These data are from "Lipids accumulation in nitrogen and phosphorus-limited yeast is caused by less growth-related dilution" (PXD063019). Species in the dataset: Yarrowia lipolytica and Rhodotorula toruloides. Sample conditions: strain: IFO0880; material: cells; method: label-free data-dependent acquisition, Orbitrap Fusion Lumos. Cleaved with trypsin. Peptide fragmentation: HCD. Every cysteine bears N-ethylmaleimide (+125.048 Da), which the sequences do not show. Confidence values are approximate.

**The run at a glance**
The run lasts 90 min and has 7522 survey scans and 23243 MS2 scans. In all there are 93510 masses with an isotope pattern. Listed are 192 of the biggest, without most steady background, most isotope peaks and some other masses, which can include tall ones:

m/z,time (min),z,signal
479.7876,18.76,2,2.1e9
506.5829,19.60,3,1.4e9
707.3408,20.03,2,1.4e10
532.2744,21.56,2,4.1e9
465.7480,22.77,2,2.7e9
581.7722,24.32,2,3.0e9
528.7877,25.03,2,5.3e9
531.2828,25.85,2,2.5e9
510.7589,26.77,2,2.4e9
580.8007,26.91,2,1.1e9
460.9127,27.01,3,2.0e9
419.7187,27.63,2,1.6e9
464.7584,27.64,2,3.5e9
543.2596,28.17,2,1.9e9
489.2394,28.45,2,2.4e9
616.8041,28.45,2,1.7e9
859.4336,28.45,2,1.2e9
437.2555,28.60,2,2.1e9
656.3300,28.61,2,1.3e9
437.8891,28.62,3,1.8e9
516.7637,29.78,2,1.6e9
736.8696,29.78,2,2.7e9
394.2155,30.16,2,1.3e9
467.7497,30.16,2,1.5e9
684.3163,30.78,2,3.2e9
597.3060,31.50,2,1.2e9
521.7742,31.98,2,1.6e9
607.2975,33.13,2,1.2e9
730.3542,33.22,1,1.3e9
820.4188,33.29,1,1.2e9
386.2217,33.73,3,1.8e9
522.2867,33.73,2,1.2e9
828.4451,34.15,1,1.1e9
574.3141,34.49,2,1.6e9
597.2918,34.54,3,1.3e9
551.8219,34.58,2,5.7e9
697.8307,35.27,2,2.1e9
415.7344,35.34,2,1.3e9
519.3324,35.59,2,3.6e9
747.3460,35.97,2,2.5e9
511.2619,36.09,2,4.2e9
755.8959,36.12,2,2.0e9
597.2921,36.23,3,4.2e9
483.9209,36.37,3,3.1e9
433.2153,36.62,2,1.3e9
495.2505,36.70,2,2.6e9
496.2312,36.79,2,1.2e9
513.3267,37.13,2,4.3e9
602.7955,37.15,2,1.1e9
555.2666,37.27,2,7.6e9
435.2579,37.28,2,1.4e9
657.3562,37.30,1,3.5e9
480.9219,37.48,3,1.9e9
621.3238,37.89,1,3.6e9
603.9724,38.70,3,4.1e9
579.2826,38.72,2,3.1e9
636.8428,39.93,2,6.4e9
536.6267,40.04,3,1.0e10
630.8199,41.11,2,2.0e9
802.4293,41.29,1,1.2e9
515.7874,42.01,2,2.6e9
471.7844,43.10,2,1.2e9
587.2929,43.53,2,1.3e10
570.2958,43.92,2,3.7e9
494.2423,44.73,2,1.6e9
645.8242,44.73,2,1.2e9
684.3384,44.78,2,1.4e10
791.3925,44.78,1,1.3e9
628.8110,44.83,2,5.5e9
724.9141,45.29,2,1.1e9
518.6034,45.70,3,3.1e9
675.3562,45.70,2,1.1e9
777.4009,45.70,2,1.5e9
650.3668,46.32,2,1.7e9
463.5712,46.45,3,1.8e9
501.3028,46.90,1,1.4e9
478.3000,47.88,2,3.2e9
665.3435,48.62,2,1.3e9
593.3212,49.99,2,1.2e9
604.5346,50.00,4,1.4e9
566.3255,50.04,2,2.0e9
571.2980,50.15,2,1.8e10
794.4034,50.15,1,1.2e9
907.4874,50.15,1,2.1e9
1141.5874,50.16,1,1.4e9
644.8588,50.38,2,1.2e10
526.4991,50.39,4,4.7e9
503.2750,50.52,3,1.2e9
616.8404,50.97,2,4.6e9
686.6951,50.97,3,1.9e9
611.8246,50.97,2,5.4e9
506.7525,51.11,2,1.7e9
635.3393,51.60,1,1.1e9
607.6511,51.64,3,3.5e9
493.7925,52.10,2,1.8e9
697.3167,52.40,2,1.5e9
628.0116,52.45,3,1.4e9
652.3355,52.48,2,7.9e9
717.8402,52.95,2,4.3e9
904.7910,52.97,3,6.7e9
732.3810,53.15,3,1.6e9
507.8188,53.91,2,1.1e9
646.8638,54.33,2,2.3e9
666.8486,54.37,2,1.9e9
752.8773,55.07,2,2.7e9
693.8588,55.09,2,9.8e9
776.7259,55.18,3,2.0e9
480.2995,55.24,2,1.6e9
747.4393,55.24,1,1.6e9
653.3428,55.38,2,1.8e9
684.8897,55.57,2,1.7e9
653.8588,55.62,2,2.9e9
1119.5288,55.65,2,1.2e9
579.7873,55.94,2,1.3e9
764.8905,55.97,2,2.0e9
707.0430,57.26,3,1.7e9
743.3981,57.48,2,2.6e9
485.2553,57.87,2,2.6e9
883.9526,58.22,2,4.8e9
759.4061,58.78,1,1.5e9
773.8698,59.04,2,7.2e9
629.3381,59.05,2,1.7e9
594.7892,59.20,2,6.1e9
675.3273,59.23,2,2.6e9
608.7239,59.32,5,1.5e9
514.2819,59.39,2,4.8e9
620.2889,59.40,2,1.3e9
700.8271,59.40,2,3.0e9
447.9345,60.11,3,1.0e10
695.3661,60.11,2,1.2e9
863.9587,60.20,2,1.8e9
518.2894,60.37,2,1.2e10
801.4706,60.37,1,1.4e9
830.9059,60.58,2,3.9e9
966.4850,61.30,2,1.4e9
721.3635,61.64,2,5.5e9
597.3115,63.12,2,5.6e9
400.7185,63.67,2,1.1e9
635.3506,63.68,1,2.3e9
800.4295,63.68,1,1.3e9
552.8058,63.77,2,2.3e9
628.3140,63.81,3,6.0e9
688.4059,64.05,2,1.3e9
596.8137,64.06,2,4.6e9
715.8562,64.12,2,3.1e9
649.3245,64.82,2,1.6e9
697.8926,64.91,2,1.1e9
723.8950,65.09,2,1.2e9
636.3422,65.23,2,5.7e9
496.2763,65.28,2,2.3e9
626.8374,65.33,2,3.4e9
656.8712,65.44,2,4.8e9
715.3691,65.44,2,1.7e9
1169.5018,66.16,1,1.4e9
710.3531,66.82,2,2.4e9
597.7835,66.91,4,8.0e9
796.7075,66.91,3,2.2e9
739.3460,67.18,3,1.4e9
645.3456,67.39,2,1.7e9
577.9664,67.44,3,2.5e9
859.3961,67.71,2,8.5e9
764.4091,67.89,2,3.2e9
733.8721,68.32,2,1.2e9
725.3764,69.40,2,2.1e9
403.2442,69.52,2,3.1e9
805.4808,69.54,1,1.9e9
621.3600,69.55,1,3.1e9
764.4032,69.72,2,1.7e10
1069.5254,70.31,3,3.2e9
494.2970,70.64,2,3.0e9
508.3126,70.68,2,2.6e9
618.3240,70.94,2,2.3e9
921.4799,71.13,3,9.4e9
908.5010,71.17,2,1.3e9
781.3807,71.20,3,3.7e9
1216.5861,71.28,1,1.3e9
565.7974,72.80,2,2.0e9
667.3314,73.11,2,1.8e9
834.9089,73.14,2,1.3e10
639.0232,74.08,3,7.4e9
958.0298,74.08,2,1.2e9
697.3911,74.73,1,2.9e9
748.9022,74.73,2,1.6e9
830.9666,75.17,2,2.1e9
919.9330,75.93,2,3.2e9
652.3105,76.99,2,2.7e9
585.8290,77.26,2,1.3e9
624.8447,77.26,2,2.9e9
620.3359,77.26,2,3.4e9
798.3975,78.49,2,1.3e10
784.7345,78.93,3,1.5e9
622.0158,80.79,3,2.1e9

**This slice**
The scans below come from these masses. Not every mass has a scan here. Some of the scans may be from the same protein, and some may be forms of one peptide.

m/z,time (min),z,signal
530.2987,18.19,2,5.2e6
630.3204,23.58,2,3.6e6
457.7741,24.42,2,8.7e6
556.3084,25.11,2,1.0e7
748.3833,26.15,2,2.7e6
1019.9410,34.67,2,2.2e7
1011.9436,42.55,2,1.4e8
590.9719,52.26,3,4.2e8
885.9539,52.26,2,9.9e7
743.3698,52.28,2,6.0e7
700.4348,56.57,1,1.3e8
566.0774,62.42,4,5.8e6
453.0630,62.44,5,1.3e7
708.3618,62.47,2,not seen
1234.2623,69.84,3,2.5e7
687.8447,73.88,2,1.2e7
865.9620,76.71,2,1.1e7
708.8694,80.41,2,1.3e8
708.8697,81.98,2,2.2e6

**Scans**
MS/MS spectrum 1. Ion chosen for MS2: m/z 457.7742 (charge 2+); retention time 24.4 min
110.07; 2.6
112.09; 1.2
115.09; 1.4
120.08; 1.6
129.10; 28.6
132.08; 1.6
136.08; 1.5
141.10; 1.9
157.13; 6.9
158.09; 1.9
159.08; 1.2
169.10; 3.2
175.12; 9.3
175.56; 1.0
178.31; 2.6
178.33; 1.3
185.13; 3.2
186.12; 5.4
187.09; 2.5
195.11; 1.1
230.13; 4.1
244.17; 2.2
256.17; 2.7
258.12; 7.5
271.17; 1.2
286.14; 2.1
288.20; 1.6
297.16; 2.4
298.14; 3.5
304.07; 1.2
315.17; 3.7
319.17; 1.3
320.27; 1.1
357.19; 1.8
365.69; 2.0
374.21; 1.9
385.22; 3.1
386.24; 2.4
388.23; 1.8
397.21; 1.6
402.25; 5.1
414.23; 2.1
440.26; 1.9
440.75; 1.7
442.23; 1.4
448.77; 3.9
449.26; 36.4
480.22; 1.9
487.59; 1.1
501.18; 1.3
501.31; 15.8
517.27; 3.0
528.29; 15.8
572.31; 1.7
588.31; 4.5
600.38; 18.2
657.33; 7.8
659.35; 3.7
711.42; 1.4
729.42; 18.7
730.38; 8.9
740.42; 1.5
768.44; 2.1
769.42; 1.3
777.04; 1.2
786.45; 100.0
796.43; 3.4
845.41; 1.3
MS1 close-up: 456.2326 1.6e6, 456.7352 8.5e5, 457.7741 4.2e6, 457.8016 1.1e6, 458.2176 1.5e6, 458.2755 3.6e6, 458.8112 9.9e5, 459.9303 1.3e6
Proposed sequence: KGEVVNLR - 0.99
Peak assignments: 112.09 is immonium R-NH3, 158.09 is y1-NH3, 169.10 is b2-NH3, 175.12 is y1, 186.12 is b2, 271.17 is y2-NH3, 286.14 is internal GEV, 288.20 is y2, 297.16 is b3-H2O, 298.14 is b3-NH3, 315.17 is b3, 385.22 is y3-NH3, 386.24 is a4, 397.21 is b4-NH3, 402.25 is y3, 414.23 is b4, 442.23 is internal EVVN, 448.77 is prec-H2O++, 449.26 is prec-NH3++, 501.31 is y4, 600.38 is y5, 711.42 is y6-H2O, 729.42 is y6, 768.44 is y7-H2O, 769.42 is y7-NH3, 786.45 is y7

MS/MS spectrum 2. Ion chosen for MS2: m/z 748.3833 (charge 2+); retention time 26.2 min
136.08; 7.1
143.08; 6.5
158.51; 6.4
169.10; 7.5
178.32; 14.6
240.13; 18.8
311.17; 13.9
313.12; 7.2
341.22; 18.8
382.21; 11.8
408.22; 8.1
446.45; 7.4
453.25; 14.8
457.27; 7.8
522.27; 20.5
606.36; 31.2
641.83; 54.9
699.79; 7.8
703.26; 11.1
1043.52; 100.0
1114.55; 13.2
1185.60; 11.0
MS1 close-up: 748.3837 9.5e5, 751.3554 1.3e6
Proposed sequence: AAAPAAPANGASVSANR - 0.90
Peak assignments: 143.08 is b2, 169.10 is internal AP, 240.13 is internal AAP, 311.17 is b4, 382.21 is b5, 408.22 is internal PAAPA, 453.25 is b6, 522.27 is y11++, 641.83 is y14++, 1043.52 is y11, 1114.55 is y12, 1185.60 is y13

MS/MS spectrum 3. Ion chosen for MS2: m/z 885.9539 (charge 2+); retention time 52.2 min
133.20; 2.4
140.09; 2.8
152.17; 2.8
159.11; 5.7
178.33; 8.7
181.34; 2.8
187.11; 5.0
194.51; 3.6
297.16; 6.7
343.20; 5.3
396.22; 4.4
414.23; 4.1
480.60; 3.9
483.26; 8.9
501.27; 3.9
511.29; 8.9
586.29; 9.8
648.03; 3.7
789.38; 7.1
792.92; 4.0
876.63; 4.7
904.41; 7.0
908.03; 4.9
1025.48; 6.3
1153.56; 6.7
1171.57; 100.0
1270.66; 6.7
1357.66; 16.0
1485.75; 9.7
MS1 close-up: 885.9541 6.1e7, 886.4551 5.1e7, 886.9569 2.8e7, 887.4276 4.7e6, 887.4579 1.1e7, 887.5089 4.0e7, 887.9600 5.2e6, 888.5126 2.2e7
Proposed sequence: SVVGASVPAVDHFSEAAK - 0.90
Peak assignments: 159.11 is a2, 187.11 is b2, 343.20 is b4, 396.22 is b5-H2O, 414.23 is b5, 483.26 is b6-H2O, 501.27 is b6, 586.29 is y11++, 789.38 is y7, 904.41 is y8, 1153.56 is y11-H2O, 1171.57 is y11, 1270.66 is y12, 1357.66 is y13, 1485.75 is y15

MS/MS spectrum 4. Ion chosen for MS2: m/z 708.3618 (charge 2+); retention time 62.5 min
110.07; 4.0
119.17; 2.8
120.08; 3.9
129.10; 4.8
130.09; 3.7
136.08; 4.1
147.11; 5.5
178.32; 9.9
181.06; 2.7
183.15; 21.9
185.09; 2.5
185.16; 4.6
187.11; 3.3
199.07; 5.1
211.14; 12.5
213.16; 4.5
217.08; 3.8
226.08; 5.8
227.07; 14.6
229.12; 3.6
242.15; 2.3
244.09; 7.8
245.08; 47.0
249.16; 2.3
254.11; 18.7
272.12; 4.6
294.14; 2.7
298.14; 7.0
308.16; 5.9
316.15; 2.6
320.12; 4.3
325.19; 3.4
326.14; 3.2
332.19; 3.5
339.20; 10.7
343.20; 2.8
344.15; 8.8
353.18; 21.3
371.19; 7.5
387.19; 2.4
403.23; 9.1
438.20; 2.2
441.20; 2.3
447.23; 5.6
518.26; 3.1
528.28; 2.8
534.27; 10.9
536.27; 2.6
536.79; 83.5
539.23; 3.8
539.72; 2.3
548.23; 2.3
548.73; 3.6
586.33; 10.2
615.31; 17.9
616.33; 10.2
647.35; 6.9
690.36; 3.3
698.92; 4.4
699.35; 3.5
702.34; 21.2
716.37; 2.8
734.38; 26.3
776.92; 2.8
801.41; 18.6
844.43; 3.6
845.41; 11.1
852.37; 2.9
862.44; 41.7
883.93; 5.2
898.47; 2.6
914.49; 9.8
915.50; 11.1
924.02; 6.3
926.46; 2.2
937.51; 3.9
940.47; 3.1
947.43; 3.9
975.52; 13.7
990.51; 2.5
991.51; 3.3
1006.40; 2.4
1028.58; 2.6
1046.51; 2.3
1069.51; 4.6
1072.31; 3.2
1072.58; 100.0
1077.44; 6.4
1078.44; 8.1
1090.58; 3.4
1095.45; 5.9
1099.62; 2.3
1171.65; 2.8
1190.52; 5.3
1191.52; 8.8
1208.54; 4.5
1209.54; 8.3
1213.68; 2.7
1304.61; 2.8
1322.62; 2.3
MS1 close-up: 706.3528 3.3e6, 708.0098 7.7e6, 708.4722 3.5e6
Proposed sequence: Q(+0.98)DVPIQSLSGGWK - 0.99
Peak assignments: 129.10 is y1-H2O, 130.09 is y1-NH3, 147.11 is y1, 183.15 is internal PI-CO, 211.14 is internal PI, 217.08 is a2, 227.07 is b2-H2O, 242.15 is internal IQ, 245.08 is b2, 316.15 is a3, 326.14 is b3-H2O, 339.20 is internal PIQ, 344.15 is b3, 447.23 is y4, 528.28 is y10-NH3++, 534.27 is y5, 536.27 is b5-H2O, 536.79 is y10++, 586.33 is y11++, 647.35 is y6, 699.35 is prec-H2O++, 716.37 is y7-H2O, 734.38 is y7, 844.43 is y8-H2O, 845.41 is y8-NH3, 862.44 is y8, 975.52 is y9, 1072.58 is y10, 1171.65 is y11

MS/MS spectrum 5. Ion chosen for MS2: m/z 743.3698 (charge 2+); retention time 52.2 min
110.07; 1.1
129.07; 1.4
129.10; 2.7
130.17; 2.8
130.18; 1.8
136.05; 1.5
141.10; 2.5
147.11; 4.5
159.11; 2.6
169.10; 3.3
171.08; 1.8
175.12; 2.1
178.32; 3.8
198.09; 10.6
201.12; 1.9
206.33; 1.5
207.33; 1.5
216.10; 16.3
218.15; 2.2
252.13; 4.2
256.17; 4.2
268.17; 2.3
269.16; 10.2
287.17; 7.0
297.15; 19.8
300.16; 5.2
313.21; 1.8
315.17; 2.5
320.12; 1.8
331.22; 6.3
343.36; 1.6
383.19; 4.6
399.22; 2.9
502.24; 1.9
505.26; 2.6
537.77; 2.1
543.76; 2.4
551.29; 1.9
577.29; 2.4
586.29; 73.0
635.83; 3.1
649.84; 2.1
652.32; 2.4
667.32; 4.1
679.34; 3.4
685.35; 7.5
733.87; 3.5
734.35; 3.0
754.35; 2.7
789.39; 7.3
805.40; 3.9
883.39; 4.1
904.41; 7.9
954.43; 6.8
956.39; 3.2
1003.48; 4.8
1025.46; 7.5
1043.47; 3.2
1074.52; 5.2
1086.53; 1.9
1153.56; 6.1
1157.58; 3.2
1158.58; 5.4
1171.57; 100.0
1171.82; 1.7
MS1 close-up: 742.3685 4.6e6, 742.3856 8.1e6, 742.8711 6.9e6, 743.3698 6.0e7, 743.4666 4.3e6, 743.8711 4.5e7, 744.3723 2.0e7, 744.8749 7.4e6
Compared with scan 3, this peptide measures about 285.17 Da lighter. The two peak together, so the shorter may have broken off the longer in the ion source. Shared peaks include that scan's y7, y8, y11 and y11++. Moved by the same mass: that scan's b5 to 129.07 (b2 here), b6 to 216.10 (b3 here).
Proposed sequence: GASVPAVDHFSEAAK - 0.99
Peak assignments: 110.07 is immonium H, 129.07 is b2, 129.10 is y1-H2O, 141.10 is internal PA-CO, 147.11 is y1, 169.10 is internal PA, 198.09 is b3-H2O, 201.12 is y2-NH3, 216.10 is b3, 218.15 is y2, 268.17 is internal VPA, 287.17 is a4, 297.15 is b4-H2O, 315.17 is b4, 383.19 is internal PAVD, 502.24 is y9++, 505.26 is y5, 537.77 is y10++, 577.29 is y11-H2O++, 586.29 is y11++, 635.83 is y12++, 652.32 is y6, 667.32 is internal PAVDHF, 679.34 is y13++, 789.39 is y7, 904.41 is y8, 1003.48 is y9, 1074.52 is y10, 1153.56 is y11-H2O, 1171.57 is y11

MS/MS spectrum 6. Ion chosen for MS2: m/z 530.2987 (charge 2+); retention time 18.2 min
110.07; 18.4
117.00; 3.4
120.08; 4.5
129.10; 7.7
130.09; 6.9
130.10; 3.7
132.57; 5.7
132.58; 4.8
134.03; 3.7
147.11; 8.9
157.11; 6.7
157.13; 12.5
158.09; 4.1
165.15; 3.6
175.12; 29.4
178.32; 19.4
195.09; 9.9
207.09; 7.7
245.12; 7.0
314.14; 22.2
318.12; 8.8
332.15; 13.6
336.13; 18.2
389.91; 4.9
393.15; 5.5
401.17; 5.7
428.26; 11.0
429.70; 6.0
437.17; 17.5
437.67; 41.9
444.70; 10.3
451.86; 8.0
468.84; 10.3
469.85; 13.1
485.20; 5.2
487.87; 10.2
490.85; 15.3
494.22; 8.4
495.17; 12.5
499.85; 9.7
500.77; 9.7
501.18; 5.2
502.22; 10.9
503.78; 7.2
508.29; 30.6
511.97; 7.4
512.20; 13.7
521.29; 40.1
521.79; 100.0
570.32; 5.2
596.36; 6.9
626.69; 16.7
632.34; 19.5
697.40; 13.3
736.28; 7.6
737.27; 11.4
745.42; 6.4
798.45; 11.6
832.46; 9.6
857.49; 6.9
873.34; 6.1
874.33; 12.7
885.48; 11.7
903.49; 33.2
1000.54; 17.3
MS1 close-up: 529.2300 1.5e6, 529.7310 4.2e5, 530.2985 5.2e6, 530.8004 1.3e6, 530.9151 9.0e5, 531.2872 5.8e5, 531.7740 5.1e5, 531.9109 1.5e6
Proposed sequence: RASLPATTSR - 0.99
Peak assignments: 157.11 is y1-H2O, 158.09 is y1-NH3, 175.12 is y1, 245.12 is y2-NH3, 428.26 is b4, 508.29 is b5-NH3, 521.29 is prec-H2O++, 521.79 is prec-NH3++, 596.36 is b6, 632.34 is y6, 697.40 is b7, 745.42 is y7, 798.45 is b8, 832.46 is y8, 857.49 is a9, 885.48 is b9, 903.49 is y9

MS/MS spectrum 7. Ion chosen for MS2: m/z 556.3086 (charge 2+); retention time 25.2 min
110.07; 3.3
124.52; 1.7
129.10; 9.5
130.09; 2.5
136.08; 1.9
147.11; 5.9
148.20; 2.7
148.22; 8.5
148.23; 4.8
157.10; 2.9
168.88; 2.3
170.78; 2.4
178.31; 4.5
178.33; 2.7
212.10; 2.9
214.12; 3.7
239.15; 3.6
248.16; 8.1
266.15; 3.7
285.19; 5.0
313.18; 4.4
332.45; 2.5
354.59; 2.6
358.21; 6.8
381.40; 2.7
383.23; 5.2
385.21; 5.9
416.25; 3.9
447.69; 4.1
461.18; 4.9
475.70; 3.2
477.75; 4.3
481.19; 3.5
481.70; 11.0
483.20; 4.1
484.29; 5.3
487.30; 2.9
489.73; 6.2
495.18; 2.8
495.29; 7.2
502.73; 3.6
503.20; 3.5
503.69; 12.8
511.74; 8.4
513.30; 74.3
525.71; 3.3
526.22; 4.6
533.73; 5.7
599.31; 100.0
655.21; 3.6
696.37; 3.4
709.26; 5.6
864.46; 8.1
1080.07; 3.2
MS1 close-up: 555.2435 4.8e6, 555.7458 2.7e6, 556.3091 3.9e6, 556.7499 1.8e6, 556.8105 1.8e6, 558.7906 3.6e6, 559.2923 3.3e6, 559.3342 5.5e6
Proposed sequence: VRLDDPPATK - 0.99
Peak assignments: 129.10 is y1-H2O, 130.09 is y1-NH3, 147.11 is y1, 239.15 is b2-NH3, 248.16 is y2, 266.15 is internal PPA, 416.25 is y4, 484.29 is b4, 495.29 is y5-H2O, 513.30 is y5, 599.31 is b5, 696.37 is b6, 864.46 is b8

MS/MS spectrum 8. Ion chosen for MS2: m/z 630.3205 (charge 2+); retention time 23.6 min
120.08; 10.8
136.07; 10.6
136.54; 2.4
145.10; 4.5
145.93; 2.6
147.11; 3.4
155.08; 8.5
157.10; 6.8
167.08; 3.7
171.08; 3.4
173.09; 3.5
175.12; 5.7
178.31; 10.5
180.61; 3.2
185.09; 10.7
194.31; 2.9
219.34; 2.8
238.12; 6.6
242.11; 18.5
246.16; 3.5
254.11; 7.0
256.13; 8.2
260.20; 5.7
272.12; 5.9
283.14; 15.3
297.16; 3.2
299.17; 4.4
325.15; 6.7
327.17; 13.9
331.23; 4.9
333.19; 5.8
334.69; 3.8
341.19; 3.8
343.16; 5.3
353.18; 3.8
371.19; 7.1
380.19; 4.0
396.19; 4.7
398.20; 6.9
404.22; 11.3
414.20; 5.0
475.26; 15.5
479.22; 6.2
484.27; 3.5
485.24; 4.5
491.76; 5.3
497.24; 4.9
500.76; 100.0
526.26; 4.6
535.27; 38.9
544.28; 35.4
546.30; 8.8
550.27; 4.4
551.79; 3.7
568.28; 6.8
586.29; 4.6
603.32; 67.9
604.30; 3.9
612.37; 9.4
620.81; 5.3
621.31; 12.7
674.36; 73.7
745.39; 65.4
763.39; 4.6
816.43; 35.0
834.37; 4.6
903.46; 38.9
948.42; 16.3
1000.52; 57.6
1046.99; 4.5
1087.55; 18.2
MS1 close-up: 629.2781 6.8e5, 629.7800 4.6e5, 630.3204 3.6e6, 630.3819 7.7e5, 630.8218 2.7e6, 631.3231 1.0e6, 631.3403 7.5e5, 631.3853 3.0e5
Proposed sequence: ATSPSAAAGAAASAR - 0.99
Peak assignments: 145.10 is a2, 155.08 is b2-H2O, 157.10 is internal SP-CO, 167.08 is internal SP-H2O, 173.09 is b2, 175.12 is y1, 185.09 is internal SP, 238.12 is internal PSA-H2O, 242.11 is b3-H2O, 246.16 is y2, 254.11 is internal SPS-H2O, 256.13 is internal PSA, 272.12 is internal SPS, 327.17 is internal PSAA, 333.19 is y3, 343.16 is internal SPSA, 398.20 is internal PSAAA, 404.22 is y4, 475.26 is y5, 491.76 is y12-H2O++, 497.24 is b6-H2O, 500.76 is y12++, 535.27 is y13-H2O++, 544.28 is y13++, 546.30 is y6, 568.28 is b7-H2O, 586.29 is b7, 603.32 is y7, 674.36 is y8, 745.39 is y9, 816.43 is y10, 903.46 is y11, 1000.52 is y12, 1087.55 is y13

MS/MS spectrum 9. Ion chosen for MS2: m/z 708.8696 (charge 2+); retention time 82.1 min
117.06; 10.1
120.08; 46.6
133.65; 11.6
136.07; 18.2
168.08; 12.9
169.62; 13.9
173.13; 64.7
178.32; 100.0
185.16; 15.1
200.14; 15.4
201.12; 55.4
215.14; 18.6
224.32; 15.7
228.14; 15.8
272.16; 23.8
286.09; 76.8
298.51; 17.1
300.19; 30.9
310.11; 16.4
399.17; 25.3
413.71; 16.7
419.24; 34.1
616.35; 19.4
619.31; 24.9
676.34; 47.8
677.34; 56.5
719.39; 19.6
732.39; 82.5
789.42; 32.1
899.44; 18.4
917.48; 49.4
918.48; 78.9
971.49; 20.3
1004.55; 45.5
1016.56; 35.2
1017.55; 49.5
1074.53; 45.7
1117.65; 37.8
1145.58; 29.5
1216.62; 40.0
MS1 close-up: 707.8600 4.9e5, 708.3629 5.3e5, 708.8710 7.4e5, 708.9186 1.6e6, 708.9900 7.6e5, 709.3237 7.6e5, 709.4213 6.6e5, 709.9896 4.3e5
Proposed sequence: SLAADNILDDLTR - 0.90
Peak assignments: 173.13 is a2, 201.12 is b2, 272.16 is b3, 619.31 is y5, 732.39 is y6, 1074.53 is y9, 1145.58 is y10, 1216.62 is y11

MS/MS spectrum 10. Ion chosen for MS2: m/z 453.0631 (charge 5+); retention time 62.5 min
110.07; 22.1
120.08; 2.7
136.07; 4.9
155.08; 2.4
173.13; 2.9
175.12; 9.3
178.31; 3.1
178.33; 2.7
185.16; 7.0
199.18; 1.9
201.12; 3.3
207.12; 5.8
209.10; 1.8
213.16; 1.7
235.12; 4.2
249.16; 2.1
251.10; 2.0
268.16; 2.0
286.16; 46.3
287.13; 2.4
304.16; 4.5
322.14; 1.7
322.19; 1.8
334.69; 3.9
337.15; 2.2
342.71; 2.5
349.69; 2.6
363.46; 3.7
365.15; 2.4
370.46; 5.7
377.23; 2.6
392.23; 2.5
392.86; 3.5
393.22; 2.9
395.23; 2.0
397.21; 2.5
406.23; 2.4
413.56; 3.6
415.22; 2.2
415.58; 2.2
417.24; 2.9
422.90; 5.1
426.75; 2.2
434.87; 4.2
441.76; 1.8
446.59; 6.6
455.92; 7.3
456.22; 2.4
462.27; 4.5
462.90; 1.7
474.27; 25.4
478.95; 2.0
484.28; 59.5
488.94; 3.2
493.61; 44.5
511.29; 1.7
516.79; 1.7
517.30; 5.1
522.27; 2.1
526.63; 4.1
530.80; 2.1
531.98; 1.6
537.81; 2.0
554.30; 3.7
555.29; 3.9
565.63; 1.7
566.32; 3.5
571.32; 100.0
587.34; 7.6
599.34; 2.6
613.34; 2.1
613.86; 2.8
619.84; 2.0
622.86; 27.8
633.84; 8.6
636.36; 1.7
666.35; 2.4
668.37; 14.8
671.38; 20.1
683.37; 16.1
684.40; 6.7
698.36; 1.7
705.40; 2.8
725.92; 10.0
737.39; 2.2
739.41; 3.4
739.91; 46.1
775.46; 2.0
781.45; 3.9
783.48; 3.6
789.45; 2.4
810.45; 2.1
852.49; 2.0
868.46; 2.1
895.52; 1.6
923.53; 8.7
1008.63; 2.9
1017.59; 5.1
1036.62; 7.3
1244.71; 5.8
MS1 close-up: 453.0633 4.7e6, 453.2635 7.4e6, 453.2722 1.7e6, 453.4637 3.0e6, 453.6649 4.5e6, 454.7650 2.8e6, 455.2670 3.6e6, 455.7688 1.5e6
Proposed sequence: LVRSPDLAALHAPHVLPGIER - 0.99
Peak assignments: 110.07 is immonium H, 155.08 is internal PG, 175.12 is y1, 185.16 is a2, 207.12 is internal PH-CO, 209.10 is internal HA, 213.16 is b2, 235.12 is internal PH, 268.16 is internal LPG, 286.16 is y5++, 287.13 is y2-NH3, 304.16 is y2, 322.19 is internal ALH, 334.69 is b6++, 342.71 is y6++, 393.22 is internal AALH, 397.21 is internal PDLA, 415.58 is b12+++, 417.24 is y3, 426.75 is b8++, 462.27 is b9++, 474.27 is y4, 493.61 is b14+++, 526.63 is b15+++, 531.98 is y15+++, 554.30 is y5-NH3, 571.32 is y5, 587.34 is b11++, 613.34 is y11++, 613.86 is b12-H2O++, 622.86 is b12++, 668.37 is b6, 671.38 is b13++, 684.40 is y6, 705.40 is y13++, 739.91 is b14++, 781.45 is b7, 783.48 is y7, 789.45 is b15++, 852.49 is b8, 923.53 is b9, 1017.59 is y9, 1036.62 is b10, 1244.71 is b12

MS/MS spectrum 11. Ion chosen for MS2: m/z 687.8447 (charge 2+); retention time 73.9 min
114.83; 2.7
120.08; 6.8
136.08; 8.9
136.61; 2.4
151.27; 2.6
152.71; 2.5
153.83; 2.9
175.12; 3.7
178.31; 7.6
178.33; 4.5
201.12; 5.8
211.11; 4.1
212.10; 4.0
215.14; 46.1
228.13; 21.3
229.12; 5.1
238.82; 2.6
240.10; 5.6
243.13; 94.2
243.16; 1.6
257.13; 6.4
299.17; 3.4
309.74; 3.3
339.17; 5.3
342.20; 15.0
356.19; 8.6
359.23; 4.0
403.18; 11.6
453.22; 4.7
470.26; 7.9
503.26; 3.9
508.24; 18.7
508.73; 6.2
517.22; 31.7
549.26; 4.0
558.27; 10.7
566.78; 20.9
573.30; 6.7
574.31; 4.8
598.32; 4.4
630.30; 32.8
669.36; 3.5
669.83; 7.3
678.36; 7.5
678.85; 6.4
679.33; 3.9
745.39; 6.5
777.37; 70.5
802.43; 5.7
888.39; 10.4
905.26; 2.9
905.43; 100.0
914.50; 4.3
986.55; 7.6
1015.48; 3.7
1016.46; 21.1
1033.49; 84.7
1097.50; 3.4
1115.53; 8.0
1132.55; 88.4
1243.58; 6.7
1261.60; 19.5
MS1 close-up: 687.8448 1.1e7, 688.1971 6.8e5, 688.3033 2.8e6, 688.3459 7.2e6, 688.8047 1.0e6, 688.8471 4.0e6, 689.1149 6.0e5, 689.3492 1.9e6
Proposed sequence: IEVQQFLNCR - 0.99
Peak assignments: 120.08 is immonium F, 175.12 is y1, 201.12 is internal EV-CO, 211.11 is internal EV-H2O, 215.14 is a2, 228.13 is internal VQ, 229.12 is internal EV, 243.13 is b2, 257.13 is internal QQ, 342.20 is b3, 356.19 is internal VQQ, 403.18 is y2, 453.22 is y6++, 470.26 is b4, 503.26 is internal VQQF, 508.73 is y7-NH3++, 517.22 is y3, 558.27 is y8-NH3++, 566.78 is y8++, 598.32 is b5, 630.30 is y4, 678.85 is prec-H2O++, 679.33 is prec-NH3++, 745.39 is b6, 777.37 is y5, 888.39 is y6-NH3, 905.43 is y6, 1016.46 is y7-NH3, 1033.49 is y7, 1115.53 is y8-NH3, 1132.55 is y8, 1243.58 is y9-H2O, 1261.60 is y9

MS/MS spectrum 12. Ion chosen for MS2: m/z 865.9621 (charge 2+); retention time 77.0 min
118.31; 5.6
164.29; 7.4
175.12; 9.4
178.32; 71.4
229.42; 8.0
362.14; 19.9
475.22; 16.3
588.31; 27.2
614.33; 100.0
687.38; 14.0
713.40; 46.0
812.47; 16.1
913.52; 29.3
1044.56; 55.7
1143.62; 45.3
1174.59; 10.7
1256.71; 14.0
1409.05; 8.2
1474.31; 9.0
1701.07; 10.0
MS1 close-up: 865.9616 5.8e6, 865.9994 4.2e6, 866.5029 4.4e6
Proposed sequence: VDM(+15.99)LLVMTVVPGAGGQK - 0.99
Peak assignments: 362.14 is b3, 475.22 is b4, 588.31 is b5, 614.33 is y7, 687.38 is b6, 713.40 is y8, 812.47 is y9, 913.52 is y10, 1044.56 is y11, 1143.62 is y12, 1256.71 is y13

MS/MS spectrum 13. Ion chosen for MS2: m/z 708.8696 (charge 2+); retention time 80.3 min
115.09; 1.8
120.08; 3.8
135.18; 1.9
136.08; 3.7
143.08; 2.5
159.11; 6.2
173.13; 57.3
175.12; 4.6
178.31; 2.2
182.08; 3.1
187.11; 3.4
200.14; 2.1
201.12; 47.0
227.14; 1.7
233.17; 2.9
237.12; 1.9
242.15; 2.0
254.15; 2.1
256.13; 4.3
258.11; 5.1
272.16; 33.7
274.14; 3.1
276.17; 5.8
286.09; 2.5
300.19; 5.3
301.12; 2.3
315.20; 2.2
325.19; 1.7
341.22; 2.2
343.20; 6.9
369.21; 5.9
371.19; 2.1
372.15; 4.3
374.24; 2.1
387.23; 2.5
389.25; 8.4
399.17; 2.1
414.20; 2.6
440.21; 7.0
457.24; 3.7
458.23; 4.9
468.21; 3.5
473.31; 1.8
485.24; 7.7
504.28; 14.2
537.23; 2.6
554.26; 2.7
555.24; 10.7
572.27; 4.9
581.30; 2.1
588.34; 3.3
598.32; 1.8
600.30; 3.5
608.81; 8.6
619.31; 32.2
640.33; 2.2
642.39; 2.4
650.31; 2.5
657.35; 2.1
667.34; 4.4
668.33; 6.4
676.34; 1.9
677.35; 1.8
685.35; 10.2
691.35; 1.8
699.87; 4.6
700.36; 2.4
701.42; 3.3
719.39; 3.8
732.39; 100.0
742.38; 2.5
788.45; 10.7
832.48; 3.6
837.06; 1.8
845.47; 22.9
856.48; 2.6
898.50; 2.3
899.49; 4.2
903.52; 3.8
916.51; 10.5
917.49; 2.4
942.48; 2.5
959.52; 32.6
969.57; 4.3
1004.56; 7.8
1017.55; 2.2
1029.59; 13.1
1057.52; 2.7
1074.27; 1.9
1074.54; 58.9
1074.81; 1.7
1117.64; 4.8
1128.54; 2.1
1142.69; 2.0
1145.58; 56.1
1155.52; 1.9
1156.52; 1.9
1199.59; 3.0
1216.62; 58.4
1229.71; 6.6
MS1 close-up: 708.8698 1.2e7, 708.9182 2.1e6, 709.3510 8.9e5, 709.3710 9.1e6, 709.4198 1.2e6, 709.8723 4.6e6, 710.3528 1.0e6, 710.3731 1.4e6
Same precursor as scan 9, but 2 min earlier. The peaks in common include that scan's b2, b3, y5, y6, y9, y10 and y11.
Proposed sequence: SLAADNILDDLTR - 0.99
Peak assignments: 115.09 is internal AA-CO, 143.08 is internal AA, 173.13 is a2, 175.12 is y1, 201.12 is b2, 254.15 is b3-H2O, 258.11 is internal AAD, 272.16 is b3, 276.17 is y2, 301.12 is internal ADN, 315.20 is a4, 325.19 is b4-H2O, 341.22 is internal NIL, 343.20 is b4, 371.19 is internal LAAD, 372.15 is internal AADN, 389.25 is y3, 414.20 is internal ADNI, 440.21 is b5-H2O, 458.23 is b5, 504.28 is y4, 554.26 is b6-H2O, 555.24 is b6-NH3, 572.27 is b6, 600.30 is y11-NH3++, 608.81 is y11++, 619.31 is y5, 657.35 is a7, 667.34 is b7-H2O, 668.33 is b7-NH3, 685.35 is b7, 699.87 is prec-H2O++, 700.36 is prec-NH3++, 732.39 is y6, 845.47 is y7, 959.52 is y8, 1057.52 is y9-NH3, 1074.54 is y9, 1145.58 is y10, 1199.59 is y11-NH3, 1216.62 is y11
Likely interfering peptide: SLVITAISEAALTK (2+), giving 300.19 is b3, 719.39 is y7, 832.48 is y8, 903.52 is y9, 1004.56 is y10, 1117.64 is y11

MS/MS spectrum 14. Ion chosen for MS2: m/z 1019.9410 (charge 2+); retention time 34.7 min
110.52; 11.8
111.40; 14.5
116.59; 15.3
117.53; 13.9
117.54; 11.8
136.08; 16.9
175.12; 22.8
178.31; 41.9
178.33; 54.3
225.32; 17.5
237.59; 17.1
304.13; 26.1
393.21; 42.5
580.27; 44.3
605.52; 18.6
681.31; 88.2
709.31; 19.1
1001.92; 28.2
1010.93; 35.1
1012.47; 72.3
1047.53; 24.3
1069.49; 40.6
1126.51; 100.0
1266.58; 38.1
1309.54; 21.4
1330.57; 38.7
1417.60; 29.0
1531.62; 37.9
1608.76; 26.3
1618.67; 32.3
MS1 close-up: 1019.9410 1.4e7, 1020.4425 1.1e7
Proposed sequence: YTGVSNSGM(+15.99)GGPSFTSSSGSR - 0.99
Peak assignments: 136.08 is immonium Y, 175.12 is y1, 304.13 is b3-H2O, 580.27 is y6, 681.31 is y7, 709.31 is b7, 1010.93 is prec-H2O++, 1012.47 is y10, 1069.49 is y11, 1126.51 is y12, 1330.57 is y14, 1417.60 is y15, 1531.62 is y16, 1618.67 is y17

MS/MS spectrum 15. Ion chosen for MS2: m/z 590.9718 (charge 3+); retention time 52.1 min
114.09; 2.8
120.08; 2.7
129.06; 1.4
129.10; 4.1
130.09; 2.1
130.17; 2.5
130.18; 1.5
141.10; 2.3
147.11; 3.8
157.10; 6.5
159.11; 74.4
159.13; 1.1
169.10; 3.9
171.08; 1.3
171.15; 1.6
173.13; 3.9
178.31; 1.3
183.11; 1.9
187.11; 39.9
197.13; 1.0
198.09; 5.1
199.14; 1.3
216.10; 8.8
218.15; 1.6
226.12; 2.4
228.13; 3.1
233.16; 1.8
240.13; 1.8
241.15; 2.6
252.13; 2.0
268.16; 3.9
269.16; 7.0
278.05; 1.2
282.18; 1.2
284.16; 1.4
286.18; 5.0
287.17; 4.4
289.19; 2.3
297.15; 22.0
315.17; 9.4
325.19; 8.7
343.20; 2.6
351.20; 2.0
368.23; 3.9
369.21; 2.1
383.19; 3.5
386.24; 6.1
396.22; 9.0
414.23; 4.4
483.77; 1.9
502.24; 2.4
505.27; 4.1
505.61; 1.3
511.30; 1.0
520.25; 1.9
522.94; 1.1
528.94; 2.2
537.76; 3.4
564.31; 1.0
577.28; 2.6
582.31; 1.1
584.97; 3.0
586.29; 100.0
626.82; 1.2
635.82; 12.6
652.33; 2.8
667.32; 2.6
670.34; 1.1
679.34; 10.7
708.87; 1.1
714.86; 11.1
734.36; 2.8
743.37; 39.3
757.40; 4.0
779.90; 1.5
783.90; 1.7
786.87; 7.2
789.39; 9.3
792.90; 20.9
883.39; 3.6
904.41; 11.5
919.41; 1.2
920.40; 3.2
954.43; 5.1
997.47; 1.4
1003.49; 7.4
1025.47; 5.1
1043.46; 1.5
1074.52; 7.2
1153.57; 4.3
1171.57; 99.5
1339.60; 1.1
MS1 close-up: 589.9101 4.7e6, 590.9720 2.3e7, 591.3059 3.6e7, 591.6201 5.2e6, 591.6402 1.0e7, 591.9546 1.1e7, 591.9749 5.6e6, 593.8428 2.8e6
Same neutral mass as scan 3, in a different charge state and at about the same time. Shared peaks include that scan's b2, b4, b5, y7, y8, y11 and y11++.
Proposed sequence: SVVGASVPAVDHFSEAAK - 0.99
Peak assignments: 120.08 is immonium F, 129.06 is internal GA, 129.10 is y1-H2O, 130.09 is y1-NH3, 147.11 is y1, 157.10 is internal VG, 159.11 is a2, 169.10 is b2-H2O, 171.15 is internal VV-CO, 187.11 is b2, 197.13 is internal VP, 198.09 is internal GAS-H2O, 199.14 is internal VV, 216.10 is internal GAS, 218.15 is y2, 228.13 is internal VGA, 268.16 is b3-H2O, 284.16 is internal SVP, 286.18 is b3, 289.19 is y3, 315.17 is internal VGAS, 325.19 is b4-H2O, 343.20 is b4, 383.19 is internal PAVD, 386.24 is a5, 396.22 is b5-H2O, 414.23 is b5, 502.24 is y9++, 505.27 is y5, 520.25 is internal PAVDH, 528.94 is y16+++, 537.76 is y10++, 577.28 is y11-H2O++, 584.97 is prec-H2O+++, 586.29 is y11++, 626.82 is y12-H2O++, 635.82 is y12++, 652.33 is y6, 667.32 is internal PAVDHF, 670.34 is y13-H2O++, 679.34 is y13++, 714.86 is y14++, 734.36 is y15-H2O++, 743.37 is y15++, 783.90 is y16-H2O++, 789.39 is y7, 792.90 is y16++, 904.41 is y8, 1003.49 is y9, 1074.52 is y10, 1153.57 is y11-H2O, 1171.57 is y11

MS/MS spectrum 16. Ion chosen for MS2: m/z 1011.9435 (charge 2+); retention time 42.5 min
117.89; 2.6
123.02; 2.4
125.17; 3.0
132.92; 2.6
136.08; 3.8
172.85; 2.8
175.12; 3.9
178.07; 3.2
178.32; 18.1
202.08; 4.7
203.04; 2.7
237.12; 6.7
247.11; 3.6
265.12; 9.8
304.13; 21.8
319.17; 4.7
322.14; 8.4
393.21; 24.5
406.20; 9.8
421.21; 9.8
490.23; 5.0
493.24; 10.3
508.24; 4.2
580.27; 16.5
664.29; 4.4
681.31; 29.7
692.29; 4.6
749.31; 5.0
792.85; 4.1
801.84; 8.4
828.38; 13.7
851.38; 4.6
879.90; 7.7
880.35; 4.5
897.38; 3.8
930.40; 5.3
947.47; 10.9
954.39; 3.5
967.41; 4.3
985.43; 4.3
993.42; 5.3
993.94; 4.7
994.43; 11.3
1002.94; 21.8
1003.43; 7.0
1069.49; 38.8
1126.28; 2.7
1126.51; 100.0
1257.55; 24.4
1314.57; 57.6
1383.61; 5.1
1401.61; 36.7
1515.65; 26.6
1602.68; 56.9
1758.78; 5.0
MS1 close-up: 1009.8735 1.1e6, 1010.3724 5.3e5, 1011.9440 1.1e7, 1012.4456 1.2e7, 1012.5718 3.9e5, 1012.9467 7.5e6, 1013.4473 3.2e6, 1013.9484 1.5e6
Relative to scan 14, the neutral mass is about 16.00 Da lighter. The peaks in common include scan 14's y1, y6, y7, y11 and y12. Shifted by that mass: that scan's y14 to 1314.57, y15 to 1401.61, y16 to 1515.65, y17 to 1602.68.
Proposed sequence: YTGVSNSGMGGPSFTSSSGSR - 0.99
Peak assignments: 136.08 is immonium Y, 175.12 is y1, 202.08 is internal SN, 237.12 is a2, 247.11 is b2-H2O, 265.12 is b2, 304.13 is b3-H2O, 319.17 is y3, 322.14 is b3, 393.21 is a4, 406.20 is y4, 421.21 is b4, 490.23 is b5-H2O, 493.24 is y5, 508.24 is b5, 580.27 is y6, 664.29 is y7-NH3, 681.31 is y7, 692.29 is b7-NH3, 749.31 is b8-NH3, 792.85 is y17-H2O++, 801.84 is y17++, 828.38 is y8, 851.38 is y18++, 880.35 is b9-NH3, 897.38 is b9, 930.40 is y20++, 954.39 is b10, 1002.94 is prec-H2O++, 1003.43 is prec-NH3++, 1069.49 is y11, 1126.51 is y12, 1257.55 is y13, 1314.57 is y14, 1383.61 is y15-H2O, 1401.61 is y15, 1515.65 is y16, 1602.68 is y17, 1758.78 is y19

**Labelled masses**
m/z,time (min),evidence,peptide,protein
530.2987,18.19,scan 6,RASLPATTSR,BY PROTMAP: gi|647397374|emb|CDR40350.1| RHTO0S05e02102g1_1 [Rhodosporidium toruloides] (A0A0K3CGJ1)
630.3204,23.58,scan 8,ATSPSAAAGAAASAR,ENTH domain-containing protein (A0A2T0A195)
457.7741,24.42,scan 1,KGEVVNLR,BY PROTMAP: gi|647397374|emb|CDR40350.1| RHTO0S05e02102g1_1 [Rhodosporidium toruloides] (A0A0K3CGJ1)
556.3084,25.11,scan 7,VRLDDPPATK,BY PROTMAP: gi|647397374|emb|CDR40350.1| RHTO0S05e02102g1_1 [Rhodosporidium toruloides] (A0A0K3CGJ1)
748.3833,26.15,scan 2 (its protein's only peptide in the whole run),AAAPAAPANGASVSANR,BY PROTMAP: gi|472586588|gb|EMS24107.1| Zn(2)-C6 fungal-type transcription factor [Rhodosporidium toruloides NP11] (A0A0K3C970) (rests on one peptide)
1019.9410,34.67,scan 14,YTGVSNSGM(+15.99)GGPSFTSSSGSR,ENTH domain-containing protein (A0A2T0A195)
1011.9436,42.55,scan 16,YTGVSNSGMGGPSFTSSSGSR,ENTH domain-containing protein (A0A2T0A195)
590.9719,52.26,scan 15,SVVGASVPAVDHFSEAAK,BY PROTMAP: gi|472586193|gb|EMS23721.1| elongation factor 3 [Rhodosporidium toruloides NP11] gi|647397721|emb|CDR40957.1| RHTO0S05e09714g1_1 [Rhodosporidium toruloides] (A0A0K3CSR9)
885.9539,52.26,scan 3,SVVGASVPAVDHFSEAAK,BY PROTMAP: gi|472586193|gb|EMS23721.1| elongation factor 3 [Rhodosporidium toruloides NP11] gi|647397721|emb|CDR40957.1| RHTO0S05e09714g1_1 [Rhodosporidium toruloides] (A0A0K3CSR9)
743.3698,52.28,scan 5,GASVPAVDHFSEAAK,BY PROTMAP: gi|472586193|gb|EMS23721.1| elongation factor 3 [Rhodosporidium toruloides NP11] gi|647397721|emb|CDR40957.1| RHTO0S05e09714g1_1 [Rhodosporidium toruloides] (A0A0K3CSR9)
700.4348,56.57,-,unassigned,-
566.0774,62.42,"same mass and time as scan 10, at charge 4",LVRSPDLAALHAPHVLPGIER,BY PROTMAP: gi|472586193|gb|EMS23721.1| elongation factor 3 [Rhodosporidium toruloides NP11] gi|647397721|emb|CDR40957.1| RHTO0S05e09714g1_1 [Rhodosporidium toruloides] (A0A0K3CSR9)
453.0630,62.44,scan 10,LVRSPDLAALHAPHVLPGIER,BY PROTMAP: gi|472586193|gb|EMS23721.1| elongation factor 3 [Rhodosporidium toruloides NP11] gi|647397721|emb|CDR40957.1| RHTO0S05e09714g1_1 [Rhodosporidium toruloides] (A0A0K3CSR9)
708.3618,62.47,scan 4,Q(+0.98)DVPIQSLSGGWK,BY PROTMAP: gi|472586193|gb|EMS23721.1| elongation factor 3 [Rhodosporidium toruloides NP11] gi|647397721|emb|CDR40957.1| RHTO0S05e09714g1_1 [Rhodosporidium toruloides] (A0A0K3CSR9)
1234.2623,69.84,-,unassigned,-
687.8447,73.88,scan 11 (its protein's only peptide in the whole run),IEVQQFLNCR,5-oxoprolinase (A0A0K3CGA1) (rests on one peptide)
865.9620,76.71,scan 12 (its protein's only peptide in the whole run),VDM(+15.99)LLVMTVVPGAGGQK,Ribulose-phosphate 3-epimerase (A0A0K3CK46) (rests on one peptide)
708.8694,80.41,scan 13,SLAADNILDDLTR,BY PROTMAP: gi|472586193|gb|EMS23721.1| elongation factor 3 [Rhodosporidium toruloides NP11] gi|647397721|emb|CDR40957.1| RHTO0S05e09714g1_1 [Rhodosporidium toruloides] (A0A0K3CSR9)
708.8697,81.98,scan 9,SLAADNILDDLTR,BY PROTMAP: gi|472586193|gb|EMS23721.1| elongation factor 3 [Rhodosporidium toruloides NP11] gi|647397721|emb|CDR40957.1| RHTO0S05e09714g1_1 [Rhodosporidium toruloides] (A0A0K3CSR9)

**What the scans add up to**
- Scans 1, 6 and 7: 3 peptides of BY PROTMAP: gi|647397374|emb|CDR40350.1| RHTO0S05e02102g1_1 [Rhodosporidium toruloides] (FGENESH: predicted gene_6.453, A0A0K3CGJ1). These scans cover residues 139-148, 167-174 and 878-887 of its 1298 residues.
- Scans 3, 4, 5, 9, 10, 13 and 15: 5 peptides of BY PROTMAP: gi|472586193|gb|EMS23721.1| elongation factor 3 [Rhodosporidium toruloides NP11] gi|647397721|emb|CDR40957.1| RHTO0S05e09714g1_1 [Rhodosporidium toruloides] (FGENESH: predicted gene_12.262, A0A0K3CSR9). These scans cover residues 47-59, 284-304, 328-345 and 554-566 of its 1117 residues.
- Scans 8, 14 and 16: 2 peptides of ENTH domain-containing protein (AAT19DRAFT_9903, A0A2T0A195). These scans cover residues 175-195 and 257-271 of its 514 residues.